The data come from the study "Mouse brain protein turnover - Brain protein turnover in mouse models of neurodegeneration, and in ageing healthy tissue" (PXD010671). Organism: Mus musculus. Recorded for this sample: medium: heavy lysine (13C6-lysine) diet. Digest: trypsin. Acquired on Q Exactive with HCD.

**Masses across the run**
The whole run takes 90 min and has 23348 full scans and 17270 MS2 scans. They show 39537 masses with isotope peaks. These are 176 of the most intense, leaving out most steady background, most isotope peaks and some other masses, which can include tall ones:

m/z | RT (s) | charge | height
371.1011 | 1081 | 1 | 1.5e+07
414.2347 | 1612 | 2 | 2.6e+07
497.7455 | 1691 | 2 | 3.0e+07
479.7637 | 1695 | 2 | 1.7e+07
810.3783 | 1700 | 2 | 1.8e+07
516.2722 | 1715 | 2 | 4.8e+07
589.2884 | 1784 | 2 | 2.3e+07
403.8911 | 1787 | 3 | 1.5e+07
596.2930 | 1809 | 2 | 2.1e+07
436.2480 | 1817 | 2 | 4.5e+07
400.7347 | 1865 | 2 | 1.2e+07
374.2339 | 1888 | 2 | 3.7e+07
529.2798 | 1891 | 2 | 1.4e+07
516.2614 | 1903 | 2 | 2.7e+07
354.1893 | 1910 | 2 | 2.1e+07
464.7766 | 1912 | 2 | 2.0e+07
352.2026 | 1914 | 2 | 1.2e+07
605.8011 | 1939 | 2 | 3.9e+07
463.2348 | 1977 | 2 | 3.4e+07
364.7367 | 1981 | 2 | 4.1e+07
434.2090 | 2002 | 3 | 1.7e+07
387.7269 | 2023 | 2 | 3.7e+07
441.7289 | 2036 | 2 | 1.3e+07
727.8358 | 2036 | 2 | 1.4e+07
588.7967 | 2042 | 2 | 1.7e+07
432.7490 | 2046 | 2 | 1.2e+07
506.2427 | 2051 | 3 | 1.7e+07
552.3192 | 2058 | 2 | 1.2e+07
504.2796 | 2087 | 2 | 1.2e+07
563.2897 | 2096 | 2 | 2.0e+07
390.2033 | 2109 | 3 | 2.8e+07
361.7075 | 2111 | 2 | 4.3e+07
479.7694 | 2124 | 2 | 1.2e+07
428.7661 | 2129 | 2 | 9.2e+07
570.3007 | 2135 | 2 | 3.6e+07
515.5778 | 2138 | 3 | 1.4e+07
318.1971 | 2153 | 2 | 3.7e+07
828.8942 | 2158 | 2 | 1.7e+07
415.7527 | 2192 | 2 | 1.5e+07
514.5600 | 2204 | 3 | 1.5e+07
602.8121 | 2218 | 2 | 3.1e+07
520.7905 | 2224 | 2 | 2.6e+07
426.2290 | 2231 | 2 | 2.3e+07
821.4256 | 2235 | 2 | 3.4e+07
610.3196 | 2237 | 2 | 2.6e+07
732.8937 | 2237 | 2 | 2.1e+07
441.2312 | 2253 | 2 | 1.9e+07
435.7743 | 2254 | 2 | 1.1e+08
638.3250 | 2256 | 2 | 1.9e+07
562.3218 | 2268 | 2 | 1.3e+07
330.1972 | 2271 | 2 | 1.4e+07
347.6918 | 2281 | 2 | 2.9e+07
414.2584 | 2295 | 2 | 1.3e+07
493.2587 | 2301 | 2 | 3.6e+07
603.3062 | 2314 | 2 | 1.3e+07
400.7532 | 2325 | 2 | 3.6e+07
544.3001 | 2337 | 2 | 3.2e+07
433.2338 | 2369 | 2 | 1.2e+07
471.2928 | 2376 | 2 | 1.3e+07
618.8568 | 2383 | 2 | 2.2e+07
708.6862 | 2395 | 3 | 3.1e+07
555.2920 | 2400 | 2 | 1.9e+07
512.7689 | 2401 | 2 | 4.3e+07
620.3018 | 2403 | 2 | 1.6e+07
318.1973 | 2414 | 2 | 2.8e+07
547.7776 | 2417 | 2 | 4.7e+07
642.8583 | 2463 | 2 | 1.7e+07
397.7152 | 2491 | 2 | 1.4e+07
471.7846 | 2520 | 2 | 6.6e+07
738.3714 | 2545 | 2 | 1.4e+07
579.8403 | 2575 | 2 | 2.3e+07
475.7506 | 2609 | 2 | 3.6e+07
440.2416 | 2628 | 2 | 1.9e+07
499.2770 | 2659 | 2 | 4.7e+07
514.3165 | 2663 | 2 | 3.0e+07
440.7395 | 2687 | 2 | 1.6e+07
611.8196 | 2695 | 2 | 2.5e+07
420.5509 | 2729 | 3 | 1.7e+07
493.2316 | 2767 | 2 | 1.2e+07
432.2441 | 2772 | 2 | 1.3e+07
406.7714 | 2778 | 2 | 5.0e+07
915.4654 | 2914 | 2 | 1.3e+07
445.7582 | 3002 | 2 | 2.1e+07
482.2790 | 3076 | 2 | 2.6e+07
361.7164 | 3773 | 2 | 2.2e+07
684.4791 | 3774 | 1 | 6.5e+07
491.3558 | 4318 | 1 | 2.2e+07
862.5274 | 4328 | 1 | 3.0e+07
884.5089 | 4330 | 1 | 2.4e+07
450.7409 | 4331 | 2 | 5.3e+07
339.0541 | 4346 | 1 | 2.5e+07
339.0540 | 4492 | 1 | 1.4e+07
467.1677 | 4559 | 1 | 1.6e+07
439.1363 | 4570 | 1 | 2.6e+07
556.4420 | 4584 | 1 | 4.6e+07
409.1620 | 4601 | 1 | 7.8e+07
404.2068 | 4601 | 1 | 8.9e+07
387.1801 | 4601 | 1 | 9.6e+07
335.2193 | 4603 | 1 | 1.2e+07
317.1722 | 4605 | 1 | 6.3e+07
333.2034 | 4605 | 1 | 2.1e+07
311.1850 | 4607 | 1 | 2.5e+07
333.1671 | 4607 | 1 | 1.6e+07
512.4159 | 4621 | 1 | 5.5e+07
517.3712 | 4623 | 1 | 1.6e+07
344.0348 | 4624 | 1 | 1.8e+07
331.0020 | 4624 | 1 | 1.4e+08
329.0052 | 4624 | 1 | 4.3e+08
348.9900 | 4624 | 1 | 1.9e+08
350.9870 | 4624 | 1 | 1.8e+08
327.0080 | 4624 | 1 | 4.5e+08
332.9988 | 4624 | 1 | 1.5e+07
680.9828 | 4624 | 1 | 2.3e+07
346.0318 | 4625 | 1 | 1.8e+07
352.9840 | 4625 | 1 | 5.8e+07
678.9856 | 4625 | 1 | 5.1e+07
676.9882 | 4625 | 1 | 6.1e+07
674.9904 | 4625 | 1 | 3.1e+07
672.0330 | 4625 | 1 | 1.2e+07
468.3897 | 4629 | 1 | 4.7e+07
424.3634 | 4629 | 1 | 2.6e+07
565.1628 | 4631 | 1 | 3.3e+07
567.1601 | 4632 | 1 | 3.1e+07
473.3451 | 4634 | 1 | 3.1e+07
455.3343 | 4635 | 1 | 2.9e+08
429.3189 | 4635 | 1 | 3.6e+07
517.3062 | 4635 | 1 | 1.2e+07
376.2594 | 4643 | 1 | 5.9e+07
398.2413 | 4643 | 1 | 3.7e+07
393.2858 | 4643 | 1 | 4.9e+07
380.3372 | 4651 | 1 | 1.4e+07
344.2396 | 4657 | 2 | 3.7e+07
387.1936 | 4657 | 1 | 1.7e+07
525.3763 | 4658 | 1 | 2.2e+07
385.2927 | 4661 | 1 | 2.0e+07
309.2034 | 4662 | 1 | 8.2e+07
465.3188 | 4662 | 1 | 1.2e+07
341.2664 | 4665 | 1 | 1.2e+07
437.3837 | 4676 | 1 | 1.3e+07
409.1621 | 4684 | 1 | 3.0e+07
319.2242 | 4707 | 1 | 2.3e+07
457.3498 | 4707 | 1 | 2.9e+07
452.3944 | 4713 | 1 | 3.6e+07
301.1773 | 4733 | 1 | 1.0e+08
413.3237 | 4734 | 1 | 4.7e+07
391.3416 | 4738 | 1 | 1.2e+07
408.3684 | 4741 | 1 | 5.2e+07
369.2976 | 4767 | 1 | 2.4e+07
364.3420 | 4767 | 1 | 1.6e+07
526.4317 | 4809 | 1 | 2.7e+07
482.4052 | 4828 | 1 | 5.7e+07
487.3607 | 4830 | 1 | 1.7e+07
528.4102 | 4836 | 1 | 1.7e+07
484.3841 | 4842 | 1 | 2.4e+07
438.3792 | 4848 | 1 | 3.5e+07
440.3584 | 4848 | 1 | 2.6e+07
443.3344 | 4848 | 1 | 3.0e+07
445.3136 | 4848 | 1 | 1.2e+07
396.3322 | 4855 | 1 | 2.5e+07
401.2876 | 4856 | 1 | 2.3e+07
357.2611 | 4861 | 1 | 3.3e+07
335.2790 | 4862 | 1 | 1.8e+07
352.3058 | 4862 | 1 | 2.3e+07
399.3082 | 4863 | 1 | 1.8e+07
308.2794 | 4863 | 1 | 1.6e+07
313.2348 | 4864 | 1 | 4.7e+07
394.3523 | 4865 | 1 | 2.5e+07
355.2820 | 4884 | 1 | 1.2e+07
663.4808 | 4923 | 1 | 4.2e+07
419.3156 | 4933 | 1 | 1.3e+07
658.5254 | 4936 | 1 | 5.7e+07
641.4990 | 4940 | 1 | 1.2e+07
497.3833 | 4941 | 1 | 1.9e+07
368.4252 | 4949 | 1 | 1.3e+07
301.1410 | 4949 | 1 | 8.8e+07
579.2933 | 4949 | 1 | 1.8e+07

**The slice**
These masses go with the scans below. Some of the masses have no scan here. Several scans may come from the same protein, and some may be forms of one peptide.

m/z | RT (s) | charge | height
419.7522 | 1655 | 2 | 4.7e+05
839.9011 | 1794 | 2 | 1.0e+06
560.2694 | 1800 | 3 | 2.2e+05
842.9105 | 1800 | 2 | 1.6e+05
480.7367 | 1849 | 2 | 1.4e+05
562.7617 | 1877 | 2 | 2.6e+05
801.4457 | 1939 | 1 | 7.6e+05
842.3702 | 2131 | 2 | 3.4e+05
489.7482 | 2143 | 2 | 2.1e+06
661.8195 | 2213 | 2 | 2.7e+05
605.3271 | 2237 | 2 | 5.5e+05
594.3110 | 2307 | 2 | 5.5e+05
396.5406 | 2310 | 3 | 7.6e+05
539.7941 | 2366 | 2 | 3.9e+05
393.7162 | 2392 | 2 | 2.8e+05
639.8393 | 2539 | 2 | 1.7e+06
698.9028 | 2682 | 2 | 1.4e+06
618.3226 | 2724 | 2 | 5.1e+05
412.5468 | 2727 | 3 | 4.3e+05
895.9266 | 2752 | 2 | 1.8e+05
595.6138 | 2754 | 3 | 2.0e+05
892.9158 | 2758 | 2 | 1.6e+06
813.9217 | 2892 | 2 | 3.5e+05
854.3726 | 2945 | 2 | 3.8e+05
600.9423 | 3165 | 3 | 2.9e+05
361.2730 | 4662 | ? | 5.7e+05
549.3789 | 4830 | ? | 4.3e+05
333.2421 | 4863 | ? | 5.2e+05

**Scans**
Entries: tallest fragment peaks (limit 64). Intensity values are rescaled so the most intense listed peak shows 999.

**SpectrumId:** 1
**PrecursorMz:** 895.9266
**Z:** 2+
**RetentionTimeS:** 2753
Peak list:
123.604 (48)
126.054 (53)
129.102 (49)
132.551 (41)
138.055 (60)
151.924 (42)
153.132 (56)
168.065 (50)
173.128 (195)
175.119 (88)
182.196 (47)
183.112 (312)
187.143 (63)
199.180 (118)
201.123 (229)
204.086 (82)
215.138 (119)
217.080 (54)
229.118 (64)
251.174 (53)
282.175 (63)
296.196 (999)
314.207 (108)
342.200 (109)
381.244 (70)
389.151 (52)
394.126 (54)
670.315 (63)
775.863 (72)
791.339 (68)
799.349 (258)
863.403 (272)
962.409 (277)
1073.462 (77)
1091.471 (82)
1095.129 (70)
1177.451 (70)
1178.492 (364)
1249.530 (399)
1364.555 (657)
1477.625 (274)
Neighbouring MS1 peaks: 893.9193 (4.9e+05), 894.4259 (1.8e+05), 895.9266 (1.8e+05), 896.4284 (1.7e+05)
Peptide candidates:
#1 VTLLDASEYEC[Carbamidomethyl]EVEK[Label:13C(6)] (0.99)
From: Band 4.1-like protein 1 (Epb41l1, Q9Z2H5)
What each peak is: y1 at 153.132; a2 at 173.128; b2-H2O at 183.112; int(TL-CO) at 187.143; b2 at 201.123; int(TL) at 215.138; int(SE) at 217.080; int(LD) at 229.118; y2 at 282.175; b3-H2O at 296.196; b3 at 314.207; int(LLD) at 342.200; y3 at 381.244; int(C[Carbamidomethyl]EV) at 389.151; y5 at 670.315; y6 at 799.349; y7 at 962.409; y8-H2O at 1073.462; y8 at 1091.471; y9 at 1178.492; y10 at 1249.530; y11 at 1364.555; y12 at 1477.625

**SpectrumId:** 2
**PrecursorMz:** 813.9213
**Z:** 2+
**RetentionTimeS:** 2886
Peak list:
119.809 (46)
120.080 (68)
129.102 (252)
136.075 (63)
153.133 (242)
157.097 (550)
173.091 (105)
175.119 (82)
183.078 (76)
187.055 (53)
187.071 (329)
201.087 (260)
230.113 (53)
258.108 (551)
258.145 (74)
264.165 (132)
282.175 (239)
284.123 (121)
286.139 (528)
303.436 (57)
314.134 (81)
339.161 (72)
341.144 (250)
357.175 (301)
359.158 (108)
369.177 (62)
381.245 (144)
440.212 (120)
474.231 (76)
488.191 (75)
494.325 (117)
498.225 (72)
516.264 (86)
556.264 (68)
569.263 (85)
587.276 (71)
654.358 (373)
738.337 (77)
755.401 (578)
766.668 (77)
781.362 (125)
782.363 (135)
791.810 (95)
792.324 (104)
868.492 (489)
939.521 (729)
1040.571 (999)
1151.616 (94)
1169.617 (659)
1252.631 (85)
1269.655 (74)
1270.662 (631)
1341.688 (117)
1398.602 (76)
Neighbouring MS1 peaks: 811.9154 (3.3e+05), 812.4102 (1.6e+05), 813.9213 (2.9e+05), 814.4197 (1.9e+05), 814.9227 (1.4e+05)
Peptide candidates:
#1 VGEATETALTC[Carbamidomethyl]LVEK[Label:13C(6)] (0.99)
From: Sarcoplasmic/endoplasmic reticulum calcium ATPase 2 (Atp2a2, O55143) (or a close relative)
What each peak is: a2 at 129.102; y1 at 153.133; b2 at 157.097; int(AT) at 173.091; int(GE) at 187.071; int(EA) at 201.087; int(GEA) at 258.108; a3 at 258.145; y2-H2O at 264.165; y2 at 282.175; b3 at 286.139; b4-H2O at 339.161; b4 at 357.175; int(GEAT) at 359.158; y3 at 381.245; b5-H2O at 440.212; y4 at 494.325; b6-H2O at 569.263; y5 at 654.358; y6 at 755.401; y7 at 868.492; y8 at 939.521; y9 at 1040.571; y10-H2O at 1151.616; y10 at 1169.617; y11-H2O at 1252.631; y11 at 1270.662; y12 at 1341.688

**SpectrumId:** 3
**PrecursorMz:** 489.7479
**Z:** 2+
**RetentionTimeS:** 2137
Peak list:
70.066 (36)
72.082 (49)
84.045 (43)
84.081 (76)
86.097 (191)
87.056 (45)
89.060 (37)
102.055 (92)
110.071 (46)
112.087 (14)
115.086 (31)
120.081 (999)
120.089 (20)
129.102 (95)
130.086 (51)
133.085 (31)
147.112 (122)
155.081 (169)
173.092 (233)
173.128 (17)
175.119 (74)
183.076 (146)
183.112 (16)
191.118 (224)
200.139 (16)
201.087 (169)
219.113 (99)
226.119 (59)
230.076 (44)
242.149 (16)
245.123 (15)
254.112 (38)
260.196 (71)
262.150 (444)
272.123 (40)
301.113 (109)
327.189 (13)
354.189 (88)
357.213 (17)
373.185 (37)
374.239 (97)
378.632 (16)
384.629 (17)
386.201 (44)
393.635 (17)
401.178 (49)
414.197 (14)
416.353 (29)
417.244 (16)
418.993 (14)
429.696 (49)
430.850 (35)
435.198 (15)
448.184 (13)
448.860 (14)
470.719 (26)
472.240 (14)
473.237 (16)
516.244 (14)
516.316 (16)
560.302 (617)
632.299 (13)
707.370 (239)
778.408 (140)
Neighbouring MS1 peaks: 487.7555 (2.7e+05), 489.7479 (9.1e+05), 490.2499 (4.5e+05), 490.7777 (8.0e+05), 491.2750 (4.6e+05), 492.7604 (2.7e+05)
Peptide candidates:
#1 EAAFADNLK (0.99)
From: Voltage-dependent calcium channel subunit alpha-2/delta-3 (Cacna2d3, Q9Z1L5)
What each peak is: immonium E-H2O at 84.045; immonium K-NH3 at 84.081; immonium L/I at 86.097; immonium N at 87.056; a1 at 102.055; immonium F at 120.081; y1-H2O at 129.102; y1-NH3 at 130.086; y1 at 147.112; a2 at 173.092; b2-H2O at 183.076; int(AF-CO) at 191.118; b2 at 201.087; int(AF) at 219.113; int(DN) at 230.076; b3-H2O at 254.112; y2 at 260.196; b3 at 272.123; int(ADN) at 301.113; y6 2+ at 354.189; y3-NH3 at 357.213; y3 at 374.239; b4-H2O at 401.178; int(ADNL) at 414.197; int(FADN) at 448.184; y4-NH3 at 472.240; y5 at 560.302; y6 at 707.370; y7 at 778.408

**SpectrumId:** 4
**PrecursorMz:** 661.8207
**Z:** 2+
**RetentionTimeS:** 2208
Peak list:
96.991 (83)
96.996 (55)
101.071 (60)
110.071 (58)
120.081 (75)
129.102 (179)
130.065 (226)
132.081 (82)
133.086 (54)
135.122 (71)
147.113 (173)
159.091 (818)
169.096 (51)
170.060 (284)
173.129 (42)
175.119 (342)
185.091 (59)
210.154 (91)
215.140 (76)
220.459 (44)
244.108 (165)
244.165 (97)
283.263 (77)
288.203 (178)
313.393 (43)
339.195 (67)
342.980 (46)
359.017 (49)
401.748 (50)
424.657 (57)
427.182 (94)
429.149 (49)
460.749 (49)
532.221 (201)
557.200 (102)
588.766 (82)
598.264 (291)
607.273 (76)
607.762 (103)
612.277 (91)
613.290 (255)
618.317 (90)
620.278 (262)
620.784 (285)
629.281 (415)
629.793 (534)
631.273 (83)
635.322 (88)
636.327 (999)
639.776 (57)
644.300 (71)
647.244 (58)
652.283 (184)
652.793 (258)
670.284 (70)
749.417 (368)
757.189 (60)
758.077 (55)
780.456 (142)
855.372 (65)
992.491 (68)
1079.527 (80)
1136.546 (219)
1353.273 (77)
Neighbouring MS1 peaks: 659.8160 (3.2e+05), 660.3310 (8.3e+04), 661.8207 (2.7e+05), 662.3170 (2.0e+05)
Peptide candidates:
#1 WGSNELPAEEGK[Label:13C(6)] (0.99)
From: Sarcoplasmic/endoplasmic reticulum calcium ATPase 2 (Atp2a2, O55143)
What each peak is: y1-H2O at 135.122; immonium W at 159.091; y2 at 210.154; b2 at 244.108; y3 at 339.195; int(PAEE) at 427.182; b5-NH3 at 557.200; y6-H2O at 618.317; y6 at 636.327; b6-NH3 at 670.284; y7 at 749.417; y9 at 992.491; y10 at 1079.527; y11 at 1136.546

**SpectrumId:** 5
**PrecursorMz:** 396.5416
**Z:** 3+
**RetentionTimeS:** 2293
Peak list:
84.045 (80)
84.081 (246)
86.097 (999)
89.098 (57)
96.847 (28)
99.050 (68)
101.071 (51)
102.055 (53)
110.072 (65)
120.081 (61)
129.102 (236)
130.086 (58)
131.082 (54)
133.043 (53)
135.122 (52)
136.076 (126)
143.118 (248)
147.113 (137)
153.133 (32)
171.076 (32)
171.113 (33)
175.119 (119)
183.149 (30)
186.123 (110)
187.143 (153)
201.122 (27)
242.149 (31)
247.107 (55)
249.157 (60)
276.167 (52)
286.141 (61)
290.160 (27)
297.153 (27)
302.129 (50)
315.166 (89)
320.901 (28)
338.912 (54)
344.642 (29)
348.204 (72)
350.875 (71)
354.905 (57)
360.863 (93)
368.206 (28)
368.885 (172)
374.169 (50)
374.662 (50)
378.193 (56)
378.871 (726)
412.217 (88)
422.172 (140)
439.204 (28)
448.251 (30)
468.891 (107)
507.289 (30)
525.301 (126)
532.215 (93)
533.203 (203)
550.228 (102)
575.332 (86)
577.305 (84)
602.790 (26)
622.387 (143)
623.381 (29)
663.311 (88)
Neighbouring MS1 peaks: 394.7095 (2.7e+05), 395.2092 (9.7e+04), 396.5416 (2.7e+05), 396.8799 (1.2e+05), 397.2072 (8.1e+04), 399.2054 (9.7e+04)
Peptide candidates:
#1 GKEPLLQC[Carbamidomethyl]DK (0.99)
From: Voltage-dependent calcium channel subunit alpha-2/delta-3 (Cacna2d3, Q9Z1L5)
What each peak is: immonium E-H2O at 84.045; immonium K-NH3 at 84.081; immonium L/I at 86.097; immonium Q at 101.071; immonium E at 102.055; y1-H2O at 129.102; y1-NH3 at 130.086; immonium C(cam) at 133.043; y1 at 147.113; b2 at 186.123; b3-H2O at 297.153; b3 at 315.166; b4 at 412.217; y3 at 422.172; b5-H2O at 507.289; b5 at 525.301; y4-H2O at 532.215; y4-NH3 at 533.203; y4 at 550.228; y5 at 663.311

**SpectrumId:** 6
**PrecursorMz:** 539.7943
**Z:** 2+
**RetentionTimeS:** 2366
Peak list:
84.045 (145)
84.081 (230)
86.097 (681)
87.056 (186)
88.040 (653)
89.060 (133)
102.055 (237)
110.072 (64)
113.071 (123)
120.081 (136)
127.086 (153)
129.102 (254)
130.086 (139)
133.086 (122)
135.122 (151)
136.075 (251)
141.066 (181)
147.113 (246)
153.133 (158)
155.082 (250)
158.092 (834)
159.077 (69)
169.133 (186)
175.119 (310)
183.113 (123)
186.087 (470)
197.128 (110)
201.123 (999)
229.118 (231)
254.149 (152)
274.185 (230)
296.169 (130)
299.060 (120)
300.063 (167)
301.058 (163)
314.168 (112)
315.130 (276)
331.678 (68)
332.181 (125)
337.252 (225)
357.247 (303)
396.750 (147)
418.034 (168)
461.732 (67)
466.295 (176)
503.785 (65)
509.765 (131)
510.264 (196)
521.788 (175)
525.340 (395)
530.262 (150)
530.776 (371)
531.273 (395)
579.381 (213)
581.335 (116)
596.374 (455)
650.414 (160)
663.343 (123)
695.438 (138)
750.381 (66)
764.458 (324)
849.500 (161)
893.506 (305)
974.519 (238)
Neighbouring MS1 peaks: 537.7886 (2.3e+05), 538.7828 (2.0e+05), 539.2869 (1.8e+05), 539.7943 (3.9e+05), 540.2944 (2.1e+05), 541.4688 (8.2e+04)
Peptide candidates:
#1 NAENAIEALK[Label:13C(6)] (0.99)
From: Sarcoplasmic/endoplasmic reticulum calcium ATPase 2 (Atp2a2, O55143) (or a close relative)
What each peak is: immonium E-H2O at 84.045; immonium L/I at 86.097; a1 at 87.056; immonium E at 102.055; y1-H2O at 135.122; y1 at 153.133; a2 at 158.092; b2 at 186.087; int(AIE) at 314.168; b3 at 315.130; y3 at 337.252; y4 at 466.295; p-NH3 2+ at 531.273; y5 at 579.381; y6 at 650.414; y7 at 764.458; y8 at 893.506

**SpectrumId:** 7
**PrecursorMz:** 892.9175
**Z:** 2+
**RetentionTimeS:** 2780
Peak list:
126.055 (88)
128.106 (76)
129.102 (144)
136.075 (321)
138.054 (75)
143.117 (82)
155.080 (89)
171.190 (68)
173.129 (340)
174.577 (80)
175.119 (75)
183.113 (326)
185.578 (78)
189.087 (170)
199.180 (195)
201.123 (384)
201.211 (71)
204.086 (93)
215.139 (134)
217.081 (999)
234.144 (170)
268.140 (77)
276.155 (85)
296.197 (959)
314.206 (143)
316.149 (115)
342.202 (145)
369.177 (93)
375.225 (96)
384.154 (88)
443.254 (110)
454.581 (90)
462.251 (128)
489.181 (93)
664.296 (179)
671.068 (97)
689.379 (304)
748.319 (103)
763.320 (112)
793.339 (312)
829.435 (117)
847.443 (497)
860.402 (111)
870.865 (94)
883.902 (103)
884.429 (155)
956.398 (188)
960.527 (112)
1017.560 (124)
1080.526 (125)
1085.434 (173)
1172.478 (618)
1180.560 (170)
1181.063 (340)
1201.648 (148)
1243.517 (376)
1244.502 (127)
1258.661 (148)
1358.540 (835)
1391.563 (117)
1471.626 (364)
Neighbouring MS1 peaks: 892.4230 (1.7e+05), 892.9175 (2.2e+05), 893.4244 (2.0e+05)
Against scan 1, the neutral mass is about 6.02 Da lighter. The peaks in common include scan 1's b2 and b3. Shifted by that mass: scan 1's y2 to 276.155, y3 to 375.225, y5 to 664.296, y6 to 793.339, y7 to 956.398.
Peptide candidates:
#1 VTLLDASEYEC[Carbamidomethyl]EVEK (0.99)
From: Band 4.1-like protein 1 (Epb41l1, Q9Z2H5)
What each peak is: y1-H2O at 129.102; immonium Y at 136.075; a2 at 173.129; b2-H2O at 183.113; int(SE-CO) at 189.087; b2 at 201.123; int(TL) at 215.139; int(SE) at 217.081; y2 at 276.155; b3-H2O at 296.197; b3 at 314.206; int(LLD) at 342.202; y3 at 375.225; y5 at 664.296; y6 at 793.339; b8 at 829.435; p-H2O 2+ at 883.902; y7 at 956.398; y8 at 1085.434; y9 at 1172.478; y10 at 1243.517; y11 at 1358.540; y12 at 1471.626

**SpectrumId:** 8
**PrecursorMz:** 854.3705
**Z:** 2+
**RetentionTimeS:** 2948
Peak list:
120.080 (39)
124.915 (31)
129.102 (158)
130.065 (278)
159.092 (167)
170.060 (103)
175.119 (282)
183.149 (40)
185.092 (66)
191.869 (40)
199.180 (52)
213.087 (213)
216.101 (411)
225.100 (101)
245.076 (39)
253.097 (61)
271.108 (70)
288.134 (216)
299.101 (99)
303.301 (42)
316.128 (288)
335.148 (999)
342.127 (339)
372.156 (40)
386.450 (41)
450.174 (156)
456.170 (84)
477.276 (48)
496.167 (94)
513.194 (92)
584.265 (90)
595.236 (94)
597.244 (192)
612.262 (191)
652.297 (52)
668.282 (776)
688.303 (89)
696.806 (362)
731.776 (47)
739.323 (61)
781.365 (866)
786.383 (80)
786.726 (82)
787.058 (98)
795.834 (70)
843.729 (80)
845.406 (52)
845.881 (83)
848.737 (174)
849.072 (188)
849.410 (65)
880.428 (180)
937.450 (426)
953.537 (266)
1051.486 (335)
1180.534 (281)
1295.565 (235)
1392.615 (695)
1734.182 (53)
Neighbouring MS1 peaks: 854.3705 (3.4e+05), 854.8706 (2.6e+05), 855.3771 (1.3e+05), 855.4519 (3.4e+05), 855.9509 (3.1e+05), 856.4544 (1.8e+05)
Peptide candidates:
#1 WEPDENGVIAFDC[Carbamidomethyl]R (0.99)
From: Voltage-dependent calcium channel subunit alpha-2/delta-3 (Cacna2d3, Q9Z1L5)
What each peak is: immonium F at 120.080; immonium W at 159.092; y1 at 175.119; int(PD-CO) at 185.092; int(PD) at 213.087; int(DE) at 245.076; a2 at 288.134; b2 at 316.128; y2 at 335.148; int(EPD) at 342.127; y3 at 450.174; int(PDEN) at 456.170; int(PDENG) at 513.194; y4 at 597.244; int(PDENGV) at 612.262; y5 at 668.282; y12-NH3 2+ at 688.303; y12 2+ at 696.806; y6 at 781.365; y7 at 880.428; y8 at 937.450; y9 at 1051.486; y10 at 1180.534; y11 at 1295.565; y12 at 1392.615

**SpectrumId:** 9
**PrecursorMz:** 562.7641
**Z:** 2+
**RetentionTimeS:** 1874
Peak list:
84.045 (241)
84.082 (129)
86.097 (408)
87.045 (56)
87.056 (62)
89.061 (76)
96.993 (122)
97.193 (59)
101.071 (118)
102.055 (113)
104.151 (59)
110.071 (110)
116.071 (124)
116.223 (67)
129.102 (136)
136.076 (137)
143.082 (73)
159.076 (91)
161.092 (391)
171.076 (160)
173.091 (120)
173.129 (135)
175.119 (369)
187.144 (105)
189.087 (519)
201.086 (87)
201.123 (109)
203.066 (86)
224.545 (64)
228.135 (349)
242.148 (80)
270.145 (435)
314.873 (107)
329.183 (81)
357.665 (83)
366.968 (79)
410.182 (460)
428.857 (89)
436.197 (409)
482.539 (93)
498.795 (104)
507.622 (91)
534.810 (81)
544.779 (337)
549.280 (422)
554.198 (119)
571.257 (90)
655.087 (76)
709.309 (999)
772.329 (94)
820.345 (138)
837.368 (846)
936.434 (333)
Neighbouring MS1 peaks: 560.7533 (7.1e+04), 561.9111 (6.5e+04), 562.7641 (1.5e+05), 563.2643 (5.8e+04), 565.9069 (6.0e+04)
Peptide candidates:
#1 STVQC[Carbamidomethyl]LTC[Carbamidomethyl]R (0.99)
From: Ubiquitin carboxyl-terminal hydrolase 8 (Usp8, Q80U87)
What each peak is: immonium Q-NH3 at 84.045; immonium L/I at 86.097; immonium Q at 101.071; a2 at 161.092; b2-H2O at 171.076; int(TV-CO) at 173.129; y1 at 175.119; b2 at 189.087; int(TV) at 201.123; int(VQ) at 228.135; b3-H2O at 270.145; int(TVQ) at 329.183; y6-H2O 2+ at 410.182; y3 at 436.197; y4 at 549.280; y5 at 709.309; y6-NH3 at 820.345; y6 at 837.368; y7 at 936.434

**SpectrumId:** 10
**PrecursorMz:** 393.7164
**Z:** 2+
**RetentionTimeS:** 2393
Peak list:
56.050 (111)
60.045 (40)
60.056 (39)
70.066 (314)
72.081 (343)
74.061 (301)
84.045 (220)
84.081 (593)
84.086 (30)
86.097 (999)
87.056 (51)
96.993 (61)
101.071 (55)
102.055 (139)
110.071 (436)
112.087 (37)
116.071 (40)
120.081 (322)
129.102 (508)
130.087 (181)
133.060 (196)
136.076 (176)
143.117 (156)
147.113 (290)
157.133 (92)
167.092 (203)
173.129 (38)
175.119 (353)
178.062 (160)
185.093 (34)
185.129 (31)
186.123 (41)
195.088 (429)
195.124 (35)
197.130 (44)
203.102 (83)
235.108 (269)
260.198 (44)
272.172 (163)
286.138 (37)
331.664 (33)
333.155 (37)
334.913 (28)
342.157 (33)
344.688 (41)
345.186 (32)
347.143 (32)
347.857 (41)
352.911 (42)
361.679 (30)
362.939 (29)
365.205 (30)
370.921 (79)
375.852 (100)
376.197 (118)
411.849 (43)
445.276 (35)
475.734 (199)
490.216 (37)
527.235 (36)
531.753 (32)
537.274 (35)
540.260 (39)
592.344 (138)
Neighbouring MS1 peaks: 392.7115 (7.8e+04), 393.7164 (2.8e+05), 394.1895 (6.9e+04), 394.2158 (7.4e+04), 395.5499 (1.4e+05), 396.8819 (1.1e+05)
Peptide candidates:
#1 GHFANLK (0.95)
From: Trafficking protein particle complex subunit 9 (Trappc9, Q3U0M1)
What each peak is: immonium K-NH3 at 84.081; immonium L/I at 86.097; immonium N at 87.056; immonium H at 110.071; immonium F at 120.081; y1-H2O at 129.102; y1-NH3 at 130.087; y1 at 147.113; a2 at 167.092; b2 at 195.088; y2 at 260.198; int(FAN) at 333.155; b3 at 342.157; y6 2+ at 365.205; y4 at 445.276; b5 at 527.235; y5 at 592.344

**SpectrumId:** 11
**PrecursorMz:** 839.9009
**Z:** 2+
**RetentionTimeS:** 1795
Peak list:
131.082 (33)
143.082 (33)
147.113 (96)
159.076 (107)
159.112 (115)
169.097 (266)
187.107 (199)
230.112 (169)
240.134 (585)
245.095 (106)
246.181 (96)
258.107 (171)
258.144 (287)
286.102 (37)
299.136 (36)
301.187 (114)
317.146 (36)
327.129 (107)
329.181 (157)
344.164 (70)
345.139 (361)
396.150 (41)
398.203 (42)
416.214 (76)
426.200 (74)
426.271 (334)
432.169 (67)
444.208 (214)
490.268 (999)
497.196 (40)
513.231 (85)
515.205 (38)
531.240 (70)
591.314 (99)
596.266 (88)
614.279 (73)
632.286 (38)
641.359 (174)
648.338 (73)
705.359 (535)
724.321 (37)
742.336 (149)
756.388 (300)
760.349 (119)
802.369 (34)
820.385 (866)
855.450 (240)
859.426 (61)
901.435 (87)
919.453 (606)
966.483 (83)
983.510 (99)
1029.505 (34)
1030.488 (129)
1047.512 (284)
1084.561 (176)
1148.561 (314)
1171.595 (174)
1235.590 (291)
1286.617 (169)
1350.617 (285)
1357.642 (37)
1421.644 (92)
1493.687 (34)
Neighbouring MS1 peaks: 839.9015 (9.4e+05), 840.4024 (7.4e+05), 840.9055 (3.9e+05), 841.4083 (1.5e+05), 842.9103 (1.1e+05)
Peptide candidates:
#1 VSAADSTQVDGGTPM[Oxidation]VK (0.99)
From: Band 4.1-like protein 1 (Epb41l1, Q9Z2H5)
What each peak is: int(SA-CO) at 131.082; int(AA) at 143.082; y1 at 147.113; int(SA) at 159.076; a2 at 159.112; b2-H2O at 169.097; b2 at 187.107; int(TQ) at 230.112; b3-H2O at 240.134; int(PM[Oxidation]) at 245.095; y2 at 246.181; int(AAD) at 258.107; b3 at 258.144; int(STQ-H2O) at 299.136; a4 at 301.187; int(STQ) at 317.146; b4 at 329.181; int(PM[Oxidation]V) at 344.164; int(SAAD) at 345.139; a5 at 416.214; b5-H2O at 426.200; y4-CH4SO at 426.271; int(DSTQ) at 432.169; b5 at 444.208; y4 at 490.268; b6-H2O at 513.231; b6 at 531.240; y5 at 591.314; b7-H2O at 614.279; b7 at 632.286; y7-CH4SO at 641.359; y6 at 648.338; y7 at 705.359; b8-H2O at 742.336; y8-CH4SO at 756.388; b8 at 760.349; y8-H2O at 802.369; y8 at 820.385; y9-CH4SO at 855.450; y9-H2O at 901.435; y9 at 919.453; y10-CH4SO at 983.510; y10-H2O at 1029.505; y10-NH3 at 1030.488; y10 at 1047.512; y11-CH4SO at 1084.561; y11 at 1148.561; y12-CH4SO at 1171.595; y12 at 1235.590; y13-CH4SO at 1286.617; y13 at 1350.617; y14 at 1421.644

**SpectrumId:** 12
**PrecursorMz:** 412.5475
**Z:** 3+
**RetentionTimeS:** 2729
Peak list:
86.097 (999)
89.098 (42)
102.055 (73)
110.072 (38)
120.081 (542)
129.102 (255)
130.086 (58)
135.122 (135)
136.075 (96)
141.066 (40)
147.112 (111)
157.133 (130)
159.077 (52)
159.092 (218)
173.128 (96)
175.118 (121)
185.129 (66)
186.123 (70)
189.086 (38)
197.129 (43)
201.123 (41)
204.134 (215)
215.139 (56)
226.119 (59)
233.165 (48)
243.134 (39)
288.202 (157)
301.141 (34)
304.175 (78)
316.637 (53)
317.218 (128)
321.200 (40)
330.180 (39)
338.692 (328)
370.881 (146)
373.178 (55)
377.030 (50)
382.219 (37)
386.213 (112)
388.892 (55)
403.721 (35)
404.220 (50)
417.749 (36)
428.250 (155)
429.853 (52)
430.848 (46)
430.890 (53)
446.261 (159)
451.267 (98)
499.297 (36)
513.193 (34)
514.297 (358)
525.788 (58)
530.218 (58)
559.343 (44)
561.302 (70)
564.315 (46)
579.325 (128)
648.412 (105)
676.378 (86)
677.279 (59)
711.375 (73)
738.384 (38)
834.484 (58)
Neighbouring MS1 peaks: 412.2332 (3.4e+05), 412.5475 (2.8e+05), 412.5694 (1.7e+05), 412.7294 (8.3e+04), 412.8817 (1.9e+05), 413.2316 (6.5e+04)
Peptide candidates:
#1 DKDGNFLELGK (0.99)
From: Voltage-dependent calcium channel subunit alpha-2/delta-3 (Cacna2d3, Q9Z1L5)
What each peak is: immonium L/I at 86.097; immonium E at 102.055; immonium F at 120.081; y1-H2O at 129.102; y1-NH3 at 130.086; y1 at 147.112; y2-H2O at 186.123; y2 at 204.134; b2-H2O at 226.119; y3 at 317.218; y4-H2O at 428.250; y4 at 446.261; b5-NH3 at 513.193; b5 at 530.218; y5 at 559.343

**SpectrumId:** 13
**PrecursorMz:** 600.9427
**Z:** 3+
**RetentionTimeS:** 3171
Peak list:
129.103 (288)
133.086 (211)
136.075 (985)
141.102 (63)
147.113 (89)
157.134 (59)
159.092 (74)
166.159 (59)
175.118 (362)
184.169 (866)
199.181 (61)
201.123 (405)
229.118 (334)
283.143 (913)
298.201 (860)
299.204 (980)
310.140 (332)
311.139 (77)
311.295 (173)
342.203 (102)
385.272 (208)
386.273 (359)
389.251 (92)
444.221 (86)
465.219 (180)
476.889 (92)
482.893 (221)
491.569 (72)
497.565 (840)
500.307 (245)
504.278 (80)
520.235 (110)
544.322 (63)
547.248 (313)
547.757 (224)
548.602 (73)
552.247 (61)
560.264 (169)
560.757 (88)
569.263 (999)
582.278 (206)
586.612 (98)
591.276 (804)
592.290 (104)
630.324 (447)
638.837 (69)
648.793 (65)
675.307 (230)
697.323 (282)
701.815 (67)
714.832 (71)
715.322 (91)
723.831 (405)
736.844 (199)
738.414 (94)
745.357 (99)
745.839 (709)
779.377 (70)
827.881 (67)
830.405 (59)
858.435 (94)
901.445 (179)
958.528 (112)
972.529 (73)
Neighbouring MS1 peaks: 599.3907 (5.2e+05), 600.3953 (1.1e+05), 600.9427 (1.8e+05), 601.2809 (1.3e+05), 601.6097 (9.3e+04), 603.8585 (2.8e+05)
Peptide candidates:
#1 FYPPDPAQLTEDITR, carrying a calcium ion in place of two protons (+37.947 Da) at an undetermined site (0.90)
From: Band 4.1-like protein 1 (Epb41l1, Q9Z2H5) (or a close relative)
What each peak is: immonium Y at 136.075; y1 at 175.118; a2 at 283.143; int(PPD) at 310.140; b2 at 311.139; y3 at 389.251; y13 3+ at 497.565; y4 at 504.278; y10-H2O 2+ at 582.278; y10 2+ at 591.276; y11 2+ at 648.793; y12 2+ at 697.323; y13-H2O 2+ at 736.844; y13 2+ at 745.839

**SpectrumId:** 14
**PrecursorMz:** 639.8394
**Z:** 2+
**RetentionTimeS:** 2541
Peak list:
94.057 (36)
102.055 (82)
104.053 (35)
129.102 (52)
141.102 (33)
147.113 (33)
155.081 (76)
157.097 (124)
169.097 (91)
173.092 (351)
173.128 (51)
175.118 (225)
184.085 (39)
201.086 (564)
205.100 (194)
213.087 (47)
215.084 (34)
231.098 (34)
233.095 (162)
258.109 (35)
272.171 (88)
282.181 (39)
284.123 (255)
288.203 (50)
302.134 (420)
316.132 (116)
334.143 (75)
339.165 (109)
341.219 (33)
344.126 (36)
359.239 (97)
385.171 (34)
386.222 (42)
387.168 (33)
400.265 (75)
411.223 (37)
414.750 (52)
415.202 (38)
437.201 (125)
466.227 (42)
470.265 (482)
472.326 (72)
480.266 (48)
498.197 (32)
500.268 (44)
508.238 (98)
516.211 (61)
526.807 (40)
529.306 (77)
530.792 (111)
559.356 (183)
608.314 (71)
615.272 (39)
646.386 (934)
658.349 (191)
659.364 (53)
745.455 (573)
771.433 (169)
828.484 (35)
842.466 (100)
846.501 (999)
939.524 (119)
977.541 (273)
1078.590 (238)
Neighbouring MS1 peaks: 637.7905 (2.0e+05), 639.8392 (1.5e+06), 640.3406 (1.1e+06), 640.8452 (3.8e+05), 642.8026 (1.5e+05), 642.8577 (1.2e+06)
Peptide candidates:
#1 AETMTVSSLAIR (0.99)
From: Band 4.1-like protein 1 (Epb41l1, Q9Z2H5)
What each peak is: immonium E at 102.055; immonium M at 104.053; a2 at 173.092; y1 at 175.118; b2 at 201.086; int(TM-CO) at 205.100; int(ET-H2O) at 213.087; int(TM-H2O) at 215.084; int(ET) at 231.098; int(TM) at 233.095; b3-H2O at 284.123; y2 at 288.203; b3 at 302.134; int(TMT-H2O) at 316.132; int(TMT) at 334.143; y3 at 359.239; y8-H2O 2+ at 414.750; y4 at 472.326; y9-H2O 2+ at 480.266; b5-H2O at 516.211; y10-H2O 2+ at 530.792; y5 at 559.356; y6 at 646.386; y7 at 745.455; y8-H2O at 828.484; y8 at 846.501; y9 at 977.541; y10 at 1078.590

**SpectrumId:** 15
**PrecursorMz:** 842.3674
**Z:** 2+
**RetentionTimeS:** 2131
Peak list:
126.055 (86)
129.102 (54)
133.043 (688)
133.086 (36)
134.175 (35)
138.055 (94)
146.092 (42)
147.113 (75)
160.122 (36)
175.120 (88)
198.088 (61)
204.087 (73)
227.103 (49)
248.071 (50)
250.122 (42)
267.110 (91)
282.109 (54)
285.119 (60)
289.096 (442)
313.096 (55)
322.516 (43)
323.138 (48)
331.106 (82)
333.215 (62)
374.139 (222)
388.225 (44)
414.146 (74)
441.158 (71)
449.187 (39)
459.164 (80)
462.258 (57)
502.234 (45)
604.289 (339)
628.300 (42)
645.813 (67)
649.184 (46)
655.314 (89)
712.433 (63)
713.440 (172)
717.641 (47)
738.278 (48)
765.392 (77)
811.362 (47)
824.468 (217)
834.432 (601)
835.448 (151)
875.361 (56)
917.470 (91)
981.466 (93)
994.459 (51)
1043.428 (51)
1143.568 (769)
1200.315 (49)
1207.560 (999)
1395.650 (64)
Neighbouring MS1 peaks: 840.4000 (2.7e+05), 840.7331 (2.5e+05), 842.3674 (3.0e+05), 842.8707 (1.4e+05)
Peptide candidates:
#1 GAC[Carbamidomethyl]STPEM[Oxidation]PQFESVK (0.99)
From: Band 4.1-like protein 1 (Epb41l1, Q9Z2H5)
What each peak is: y1-H2O at 129.102; immonium C(cam) at 133.043; y1 at 147.113; b3 at 289.096; y3 at 333.215; int(PEM[Oxidation]) at 374.139; b5-H2O at 459.164; y4 at 462.258; int(PQFE) at 502.234; y10 2+ at 604.289; y11-H2O 2+ at 645.813; y7 at 834.432; y8-CH4SO at 917.470; y8 at 981.466; y10-CH4SO at 1143.568; y10 at 1207.560; y12 at 1395.650

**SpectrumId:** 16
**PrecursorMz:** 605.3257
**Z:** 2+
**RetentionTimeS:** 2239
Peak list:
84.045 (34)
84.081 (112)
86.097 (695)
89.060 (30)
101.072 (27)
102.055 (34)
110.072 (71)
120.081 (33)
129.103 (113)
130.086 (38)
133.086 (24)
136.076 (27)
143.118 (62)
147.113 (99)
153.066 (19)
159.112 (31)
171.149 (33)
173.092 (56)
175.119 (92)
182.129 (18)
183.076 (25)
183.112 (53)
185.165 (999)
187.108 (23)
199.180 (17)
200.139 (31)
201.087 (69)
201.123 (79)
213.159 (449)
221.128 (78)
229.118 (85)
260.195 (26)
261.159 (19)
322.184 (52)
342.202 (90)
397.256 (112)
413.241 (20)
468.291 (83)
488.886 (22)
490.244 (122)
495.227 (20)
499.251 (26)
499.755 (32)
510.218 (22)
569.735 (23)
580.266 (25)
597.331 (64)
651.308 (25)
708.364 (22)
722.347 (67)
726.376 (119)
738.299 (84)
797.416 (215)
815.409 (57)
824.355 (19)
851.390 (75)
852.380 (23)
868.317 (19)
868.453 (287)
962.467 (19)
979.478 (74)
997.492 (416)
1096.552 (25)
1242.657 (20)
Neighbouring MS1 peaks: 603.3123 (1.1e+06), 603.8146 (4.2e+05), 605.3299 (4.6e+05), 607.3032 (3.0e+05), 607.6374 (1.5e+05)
Peptide candidates:
#1 LVEAAEEAHLK (0.99)
From: Voltage-dependent calcium channel subunit alpha-2/delta-3 (Cacna2d3, Q9Z1L5)
What each peak is: immonium E-H2O at 84.045; immonium K-NH3 at 84.081; immonium L/I at 86.097; immonium E at 102.055; immonium H at 110.072; y1-H2O at 129.103; y1-NH3 at 130.086; y1 at 147.113; int(EA-CO) at 173.092; int(EA-H2O) at 183.076; a2 at 185.165; int(EA) at 201.087; int(VE-CO) at 201.123; b2 at 213.159; int(VE) at 229.118; y2 at 260.195; int(AHL) at 322.184; b3 at 342.202; y3 at 397.256; b4 at 413.241; y4 at 468.291; y9-H2O 2+ at 490.244; y9 2+ at 499.251; y9 2+ isotope at 499.755; y5 at 597.331; y6-H2O at 708.364; y6 at 726.376; y7 at 797.416; y8 at 868.453; y9-H2O at 979.478; y9 at 997.492; y10 at 1096.552

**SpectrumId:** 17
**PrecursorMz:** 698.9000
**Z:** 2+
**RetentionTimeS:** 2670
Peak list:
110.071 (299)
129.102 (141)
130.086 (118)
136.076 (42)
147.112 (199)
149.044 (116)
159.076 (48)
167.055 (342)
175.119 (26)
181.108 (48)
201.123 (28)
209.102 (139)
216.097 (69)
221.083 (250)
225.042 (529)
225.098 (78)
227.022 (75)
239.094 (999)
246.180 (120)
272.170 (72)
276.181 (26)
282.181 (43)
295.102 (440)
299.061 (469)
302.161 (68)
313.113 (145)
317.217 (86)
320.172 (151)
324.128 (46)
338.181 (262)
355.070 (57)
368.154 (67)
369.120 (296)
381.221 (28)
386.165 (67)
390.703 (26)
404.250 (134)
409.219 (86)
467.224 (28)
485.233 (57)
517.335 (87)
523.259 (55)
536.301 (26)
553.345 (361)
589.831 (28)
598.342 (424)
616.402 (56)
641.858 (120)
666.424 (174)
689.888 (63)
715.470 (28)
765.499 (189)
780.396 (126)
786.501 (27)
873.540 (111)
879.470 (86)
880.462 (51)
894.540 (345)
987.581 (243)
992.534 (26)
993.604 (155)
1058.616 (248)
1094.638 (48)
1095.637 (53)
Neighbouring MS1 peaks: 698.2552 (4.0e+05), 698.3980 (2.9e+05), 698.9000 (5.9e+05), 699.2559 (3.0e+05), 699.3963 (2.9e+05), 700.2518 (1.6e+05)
Peptide candidates:
#1 TGGSTVEVIPALPR (0.90)
From: Trafficking protein particle complex subunit 9 (Trappc9, Q3U0M1)
What each peak is: b2 at 159.076; y1 at 175.119; b3 at 216.097; y2 at 272.170; b5-H2O at 386.165; b6-H2O at 485.233; y5 at 553.345; y6 at 666.424; p-H2O 2+ at 689.888; y7 at 765.499; y8 at 894.540; y9 at 993.604; y10 at 1094.638; y10 isotope at 1095.637
Looks chimeric with: LSHANSAVVLSAVK [z=2] - y1 at 147.112; b2 at 201.123; y2 at 246.180; y3 at 317.217; b3 at 338.181; y4 at 404.250; b4 at 409.219; y5 at 517.335; b5 at 523.259; y6 at 616.402; y7 at 715.470; b8 at 780.396; y8 at 786.501; y9 at 873.540; b9 at 879.470; y10 at 987.581; y11 at 1058.616

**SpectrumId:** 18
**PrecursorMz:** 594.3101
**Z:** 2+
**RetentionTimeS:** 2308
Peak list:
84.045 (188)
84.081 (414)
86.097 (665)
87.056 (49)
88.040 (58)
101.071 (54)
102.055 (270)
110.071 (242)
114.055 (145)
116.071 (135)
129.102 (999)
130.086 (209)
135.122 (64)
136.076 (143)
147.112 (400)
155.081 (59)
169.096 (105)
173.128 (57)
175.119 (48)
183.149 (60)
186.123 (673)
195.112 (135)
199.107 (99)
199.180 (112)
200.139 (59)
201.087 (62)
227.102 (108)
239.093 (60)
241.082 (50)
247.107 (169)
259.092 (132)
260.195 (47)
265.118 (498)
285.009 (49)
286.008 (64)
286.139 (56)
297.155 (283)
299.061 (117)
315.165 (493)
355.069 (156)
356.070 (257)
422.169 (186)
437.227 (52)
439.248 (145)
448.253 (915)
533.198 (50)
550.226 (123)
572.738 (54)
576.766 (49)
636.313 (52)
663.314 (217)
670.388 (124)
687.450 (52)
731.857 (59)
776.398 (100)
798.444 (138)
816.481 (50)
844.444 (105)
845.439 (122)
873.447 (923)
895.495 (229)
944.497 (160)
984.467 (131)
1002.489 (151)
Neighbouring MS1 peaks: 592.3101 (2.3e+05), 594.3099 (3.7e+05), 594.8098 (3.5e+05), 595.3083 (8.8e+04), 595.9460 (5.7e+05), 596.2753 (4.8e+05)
The same neutral mass as scan 5, at another charge and at about the same time. Shared peaks include that scan's b2, b3, y1, y3, y4 and y5.
Peptide candidates:
#1 GKEPLLQC[Carbamidomethyl]DK (0.99)
From: Voltage-dependent calcium channel subunit alpha-2/delta-3 (Cacna2d3, Q9Z1L5)
What each peak is: immonium E-H2O at 84.045; immonium K-NH3 at 84.081; immonium L/I at 86.097; immonium D at 88.040; immonium Q at 101.071; immonium E at 102.055; y1-H2O at 129.102; y1-NH3 at 130.086; y1 at 147.112; b2-NH3 at 169.096; b2 at 186.123; b3-H2O at 297.155; b3 at 315.165; y3 at 422.169; y7 2+ at 437.227; y4-NH3 at 533.198; y4 at 550.226; y5 at 663.314; y6 at 776.398; y7 at 873.447; y8 at 1002.489

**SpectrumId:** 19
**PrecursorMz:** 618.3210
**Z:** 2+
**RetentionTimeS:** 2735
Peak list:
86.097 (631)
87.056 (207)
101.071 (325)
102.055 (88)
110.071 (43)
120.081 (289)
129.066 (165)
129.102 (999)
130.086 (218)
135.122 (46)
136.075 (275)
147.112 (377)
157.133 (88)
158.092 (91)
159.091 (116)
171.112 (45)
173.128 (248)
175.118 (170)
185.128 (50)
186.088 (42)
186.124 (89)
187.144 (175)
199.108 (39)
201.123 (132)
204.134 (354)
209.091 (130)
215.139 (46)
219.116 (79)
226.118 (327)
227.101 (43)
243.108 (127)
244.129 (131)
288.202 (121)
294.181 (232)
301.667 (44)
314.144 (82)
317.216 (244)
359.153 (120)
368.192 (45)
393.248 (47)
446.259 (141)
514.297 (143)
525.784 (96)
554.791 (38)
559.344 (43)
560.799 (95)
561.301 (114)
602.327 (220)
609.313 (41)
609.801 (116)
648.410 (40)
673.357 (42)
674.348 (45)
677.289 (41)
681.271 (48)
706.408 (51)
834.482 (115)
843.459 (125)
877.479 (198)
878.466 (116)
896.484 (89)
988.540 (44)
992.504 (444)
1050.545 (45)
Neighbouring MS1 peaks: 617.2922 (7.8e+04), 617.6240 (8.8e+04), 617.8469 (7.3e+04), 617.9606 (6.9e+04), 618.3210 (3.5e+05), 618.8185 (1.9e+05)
The same neutral mass as scan 12, in a different charge state and at about the same time. Shared peaks include that scan's y1, y2, y3, y4 and y5.
Peptide candidates:
#1 DKDGNFLELGK (0.99)
From: Voltage-dependent calcium channel subunit alpha-2/delta-3 (Cacna2d3, Q9Z1L5)
What each peak is: immonium L/I at 86.097; immonium N at 87.056; immonium E at 102.055; immonium F at 120.081; y1-H2O at 129.102; y1-NH3 at 130.086; y1 at 147.112; int(LG) at 171.112; y2-H2O at 186.124; y2 at 204.134; b2-H2O at 226.118; b2-NH3 at 227.101; b2 at 244.129; y3 at 317.216; b3 at 359.153; y4 at 446.259; y5 at 559.344; y10 2+ at 560.799; y10 2+ isotope at 561.301; p-H2O 2+ at 609.313; p-NH3 2+ at 609.801; b6 at 677.289; y6 at 706.408; y8 at 877.479; y9 at 992.504

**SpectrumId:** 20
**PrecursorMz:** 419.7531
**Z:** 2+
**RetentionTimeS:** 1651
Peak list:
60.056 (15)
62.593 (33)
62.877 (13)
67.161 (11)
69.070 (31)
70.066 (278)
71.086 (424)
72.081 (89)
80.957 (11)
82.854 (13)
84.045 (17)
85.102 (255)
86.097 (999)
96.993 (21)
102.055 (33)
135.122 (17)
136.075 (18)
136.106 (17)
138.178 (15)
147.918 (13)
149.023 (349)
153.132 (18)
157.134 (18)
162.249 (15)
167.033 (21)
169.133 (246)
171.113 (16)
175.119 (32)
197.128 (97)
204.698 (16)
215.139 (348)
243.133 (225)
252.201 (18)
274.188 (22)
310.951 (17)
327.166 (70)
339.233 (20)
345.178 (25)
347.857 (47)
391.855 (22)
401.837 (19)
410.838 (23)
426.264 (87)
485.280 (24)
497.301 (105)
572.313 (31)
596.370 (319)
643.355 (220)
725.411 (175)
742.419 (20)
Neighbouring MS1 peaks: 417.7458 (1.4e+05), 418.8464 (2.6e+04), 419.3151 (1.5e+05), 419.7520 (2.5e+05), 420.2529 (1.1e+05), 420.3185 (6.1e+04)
Peptide candidates:
#1 IEVASSVK[Label:13C(6)] (0.99)
From: Sarcoplasmic/endoplasmic reticulum calcium ATPase 2 (Atp2a2, O55143)
What each peak is: immonium V at 72.081; immonium E-H2O at 84.045; immonium L/I at 86.097; immonium E at 102.055; y1-H2O at 135.122; y1-NH3 at 136.106; y1 at 153.132; int(VA) at 171.113; a2 at 215.139; b2 at 243.133; y2 at 252.201; y3 at 339.233; int(VASS) at 345.178; y4 at 426.264; y5 at 497.301; y6 at 596.370; y7 at 725.411

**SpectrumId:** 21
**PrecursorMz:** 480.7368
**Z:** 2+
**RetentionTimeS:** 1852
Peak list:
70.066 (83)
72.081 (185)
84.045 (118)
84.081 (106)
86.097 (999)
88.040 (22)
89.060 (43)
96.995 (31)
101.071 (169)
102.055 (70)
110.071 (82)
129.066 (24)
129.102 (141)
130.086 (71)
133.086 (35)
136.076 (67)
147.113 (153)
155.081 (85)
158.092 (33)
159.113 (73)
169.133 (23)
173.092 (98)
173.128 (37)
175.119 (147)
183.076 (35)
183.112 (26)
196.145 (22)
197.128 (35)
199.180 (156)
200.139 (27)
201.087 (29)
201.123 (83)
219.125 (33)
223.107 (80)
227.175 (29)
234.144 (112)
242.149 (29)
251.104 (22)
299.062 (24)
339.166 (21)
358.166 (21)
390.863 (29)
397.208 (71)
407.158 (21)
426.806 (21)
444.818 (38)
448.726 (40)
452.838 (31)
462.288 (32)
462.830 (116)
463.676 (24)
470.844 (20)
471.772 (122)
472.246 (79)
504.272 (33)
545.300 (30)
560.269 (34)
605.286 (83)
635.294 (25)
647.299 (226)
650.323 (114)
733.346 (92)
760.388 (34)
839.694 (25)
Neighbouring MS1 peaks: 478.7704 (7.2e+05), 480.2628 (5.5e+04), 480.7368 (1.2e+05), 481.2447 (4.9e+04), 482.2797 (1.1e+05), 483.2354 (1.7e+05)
Peptide candidates:
#1 EAISYYSK (0.99)
From: Trafficking protein particle complex subunit 9 (Trappc9, Q3U0M1)
What each peak is: immonium E-H2O at 84.045; immonium K-NH3 at 84.081; immonium L/I at 86.097; a1 at 102.055; y1-H2O at 129.102; y1-NH3 at 130.086; immonium Y at 136.076; y1 at 147.113; a2 at 173.092; b2-H2O at 183.076; b2 at 201.087; y2 at 234.144; y3 at 397.208; y4 at 560.269; y5 at 647.299; y6 at 760.388

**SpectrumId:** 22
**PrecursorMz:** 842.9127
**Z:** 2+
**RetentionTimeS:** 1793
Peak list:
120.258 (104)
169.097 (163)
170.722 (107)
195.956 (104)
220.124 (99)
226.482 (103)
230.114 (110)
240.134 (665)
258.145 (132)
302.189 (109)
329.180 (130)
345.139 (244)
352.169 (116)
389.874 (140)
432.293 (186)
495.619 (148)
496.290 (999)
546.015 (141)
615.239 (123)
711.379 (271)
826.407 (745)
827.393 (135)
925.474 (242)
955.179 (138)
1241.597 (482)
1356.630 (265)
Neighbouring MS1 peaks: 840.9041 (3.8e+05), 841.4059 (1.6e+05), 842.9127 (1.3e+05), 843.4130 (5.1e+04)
Against scan 11, the neutral mass is about 6.02 Da heavier. Shared peaks include that scan's b3 and b4. Moved by the same mass: scan 11's y4 to 496.290, y7 to 711.379, y8 to 826.407, y9 to 925.474, y12 to 1241.597.
Peptide candidates:
#1 VSAADSTQVDGGTPM[Oxidation]VK[Label:13C(6)] (0.90)
From: Band 4.1-like protein 1 (Epb41l1, Q9Z2H5)
What each peak is: b2-H2O at 169.097; int(TQ) at 230.114; b3-H2O at 240.134; b3 at 258.145; b4 at 329.180; int(SAAD) at 345.139; y4-CH4SO at 432.293; y4 at 496.290; y7 at 711.379; y8 at 826.407; y9 at 925.474; y12 at 1241.597; y13 at 1356.630

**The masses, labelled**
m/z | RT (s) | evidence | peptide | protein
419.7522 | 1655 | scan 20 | IEVASSVK[Label:13C(6)] | Atp2a2
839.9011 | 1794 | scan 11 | VSAADSTQVDGGTPM[Oxidation]VK | Epb41l1
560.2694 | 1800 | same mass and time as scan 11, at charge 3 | VSAADSTQVDGGTPM[Oxidation]VK | Epb41l1
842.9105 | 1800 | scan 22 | VSAADSTQVDGGTPM[Oxidation]VK[Label:13C(6)] | Epb41l1
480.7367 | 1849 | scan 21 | EAISYYSK | Trappc9
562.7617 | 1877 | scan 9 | STVQC[Carbamidomethyl]LTC[Carbamidomethyl]R | Usp8
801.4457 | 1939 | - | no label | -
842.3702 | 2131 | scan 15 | GAC[Carbamidomethyl]STPEM[Oxidation]PQFESVK | Epb41l1
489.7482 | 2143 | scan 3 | EAAFADNLK | Cacna2d3
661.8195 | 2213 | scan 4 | WGSNELPAEEGK[Label:13C(6)] | Atp2a2
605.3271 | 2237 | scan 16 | LVEAAEEAHLK | Cacna2d3
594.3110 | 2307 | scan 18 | GKEPLLQC[Carbamidomethyl]DK | Cacna2d3
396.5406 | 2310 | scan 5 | GKEPLLQC[Carbamidomethyl]DK | Cacna2d3
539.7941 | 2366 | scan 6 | NAENAIEALK[Label:13C(6)] | Atp2a2 (or a close relative)
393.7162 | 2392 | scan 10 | GHFANLK | Trappc9
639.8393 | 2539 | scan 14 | AETMTVSSLAIR | Epb41l1
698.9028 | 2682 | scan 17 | TGGSTVEVIPALPR | Trappc9
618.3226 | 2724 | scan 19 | DKDGNFLELGK | Cacna2d3
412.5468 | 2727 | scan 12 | DKDGNFLELGK | Cacna2d3
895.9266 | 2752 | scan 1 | VTLLDASEYEC[Carbamidomethyl]EVEK[Label:13C(6)] | Epb41l1
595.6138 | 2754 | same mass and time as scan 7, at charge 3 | VTLLDASEYEC[Carbamidomethyl]EVEK | Epb41l1
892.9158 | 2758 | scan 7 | VTLLDASEYEC[Carbamidomethyl]EVEK | Epb41l1
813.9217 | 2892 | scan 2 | VGEATETALTC[Carbamidomethyl]LVEK[Label:13C(6)] | Atp2a2 (or a close relative)
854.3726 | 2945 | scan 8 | WEPDENGVIAFDC[Carbamidomethyl]R | Cacna2d3
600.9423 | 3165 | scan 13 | FYPPDPAQLTEDITR, carrying a calcium ion in place of two protons (+37.947 Da) at an undetermined site | Epb41l1 (or a close relative)
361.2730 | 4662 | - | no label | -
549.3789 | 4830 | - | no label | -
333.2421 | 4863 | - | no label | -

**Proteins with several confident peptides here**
- Scans 1, 7, 11, 13, 14, 15 and 22: 5 peptides of Band 4.1-like protein 1 (Epb41l1, Q9Z2H5). These scans cover residues 101-115, 175-189, 681-707 and 720-736 of its 879 residues. 1 of the peptides could also come from a close relative.
- Scans 2, 4, 6 and 20: 4 peptides of Sarcoplasmic/endoplasmic reticulum calcium ATPase 2 (Atp2a2, O55143). These scans cover residues 36-47, 111-120, 437-451 and 604-611 of its 1044 residues. 2 of the peptides could also come from a close relative.
- Scans 3, 5, 8, 12, 16, 18 and 19: 5 peptides of Voltage-dependent calcium channel subunit alpha-2/delta-3 (Cacna2d3, Q9Z1L5). These scans cover residues 109-119, 140-150, 229-242, 400-408 and 679-688 of its 1091 residues.
- Scans 10, 17 and 21: 3 peptides of Trafficking protein particle complex subunit 9 (Trappc9, Q3U0M1). These scans cover residues 329-336, 683-696 and 958-964 of its 1148 residues.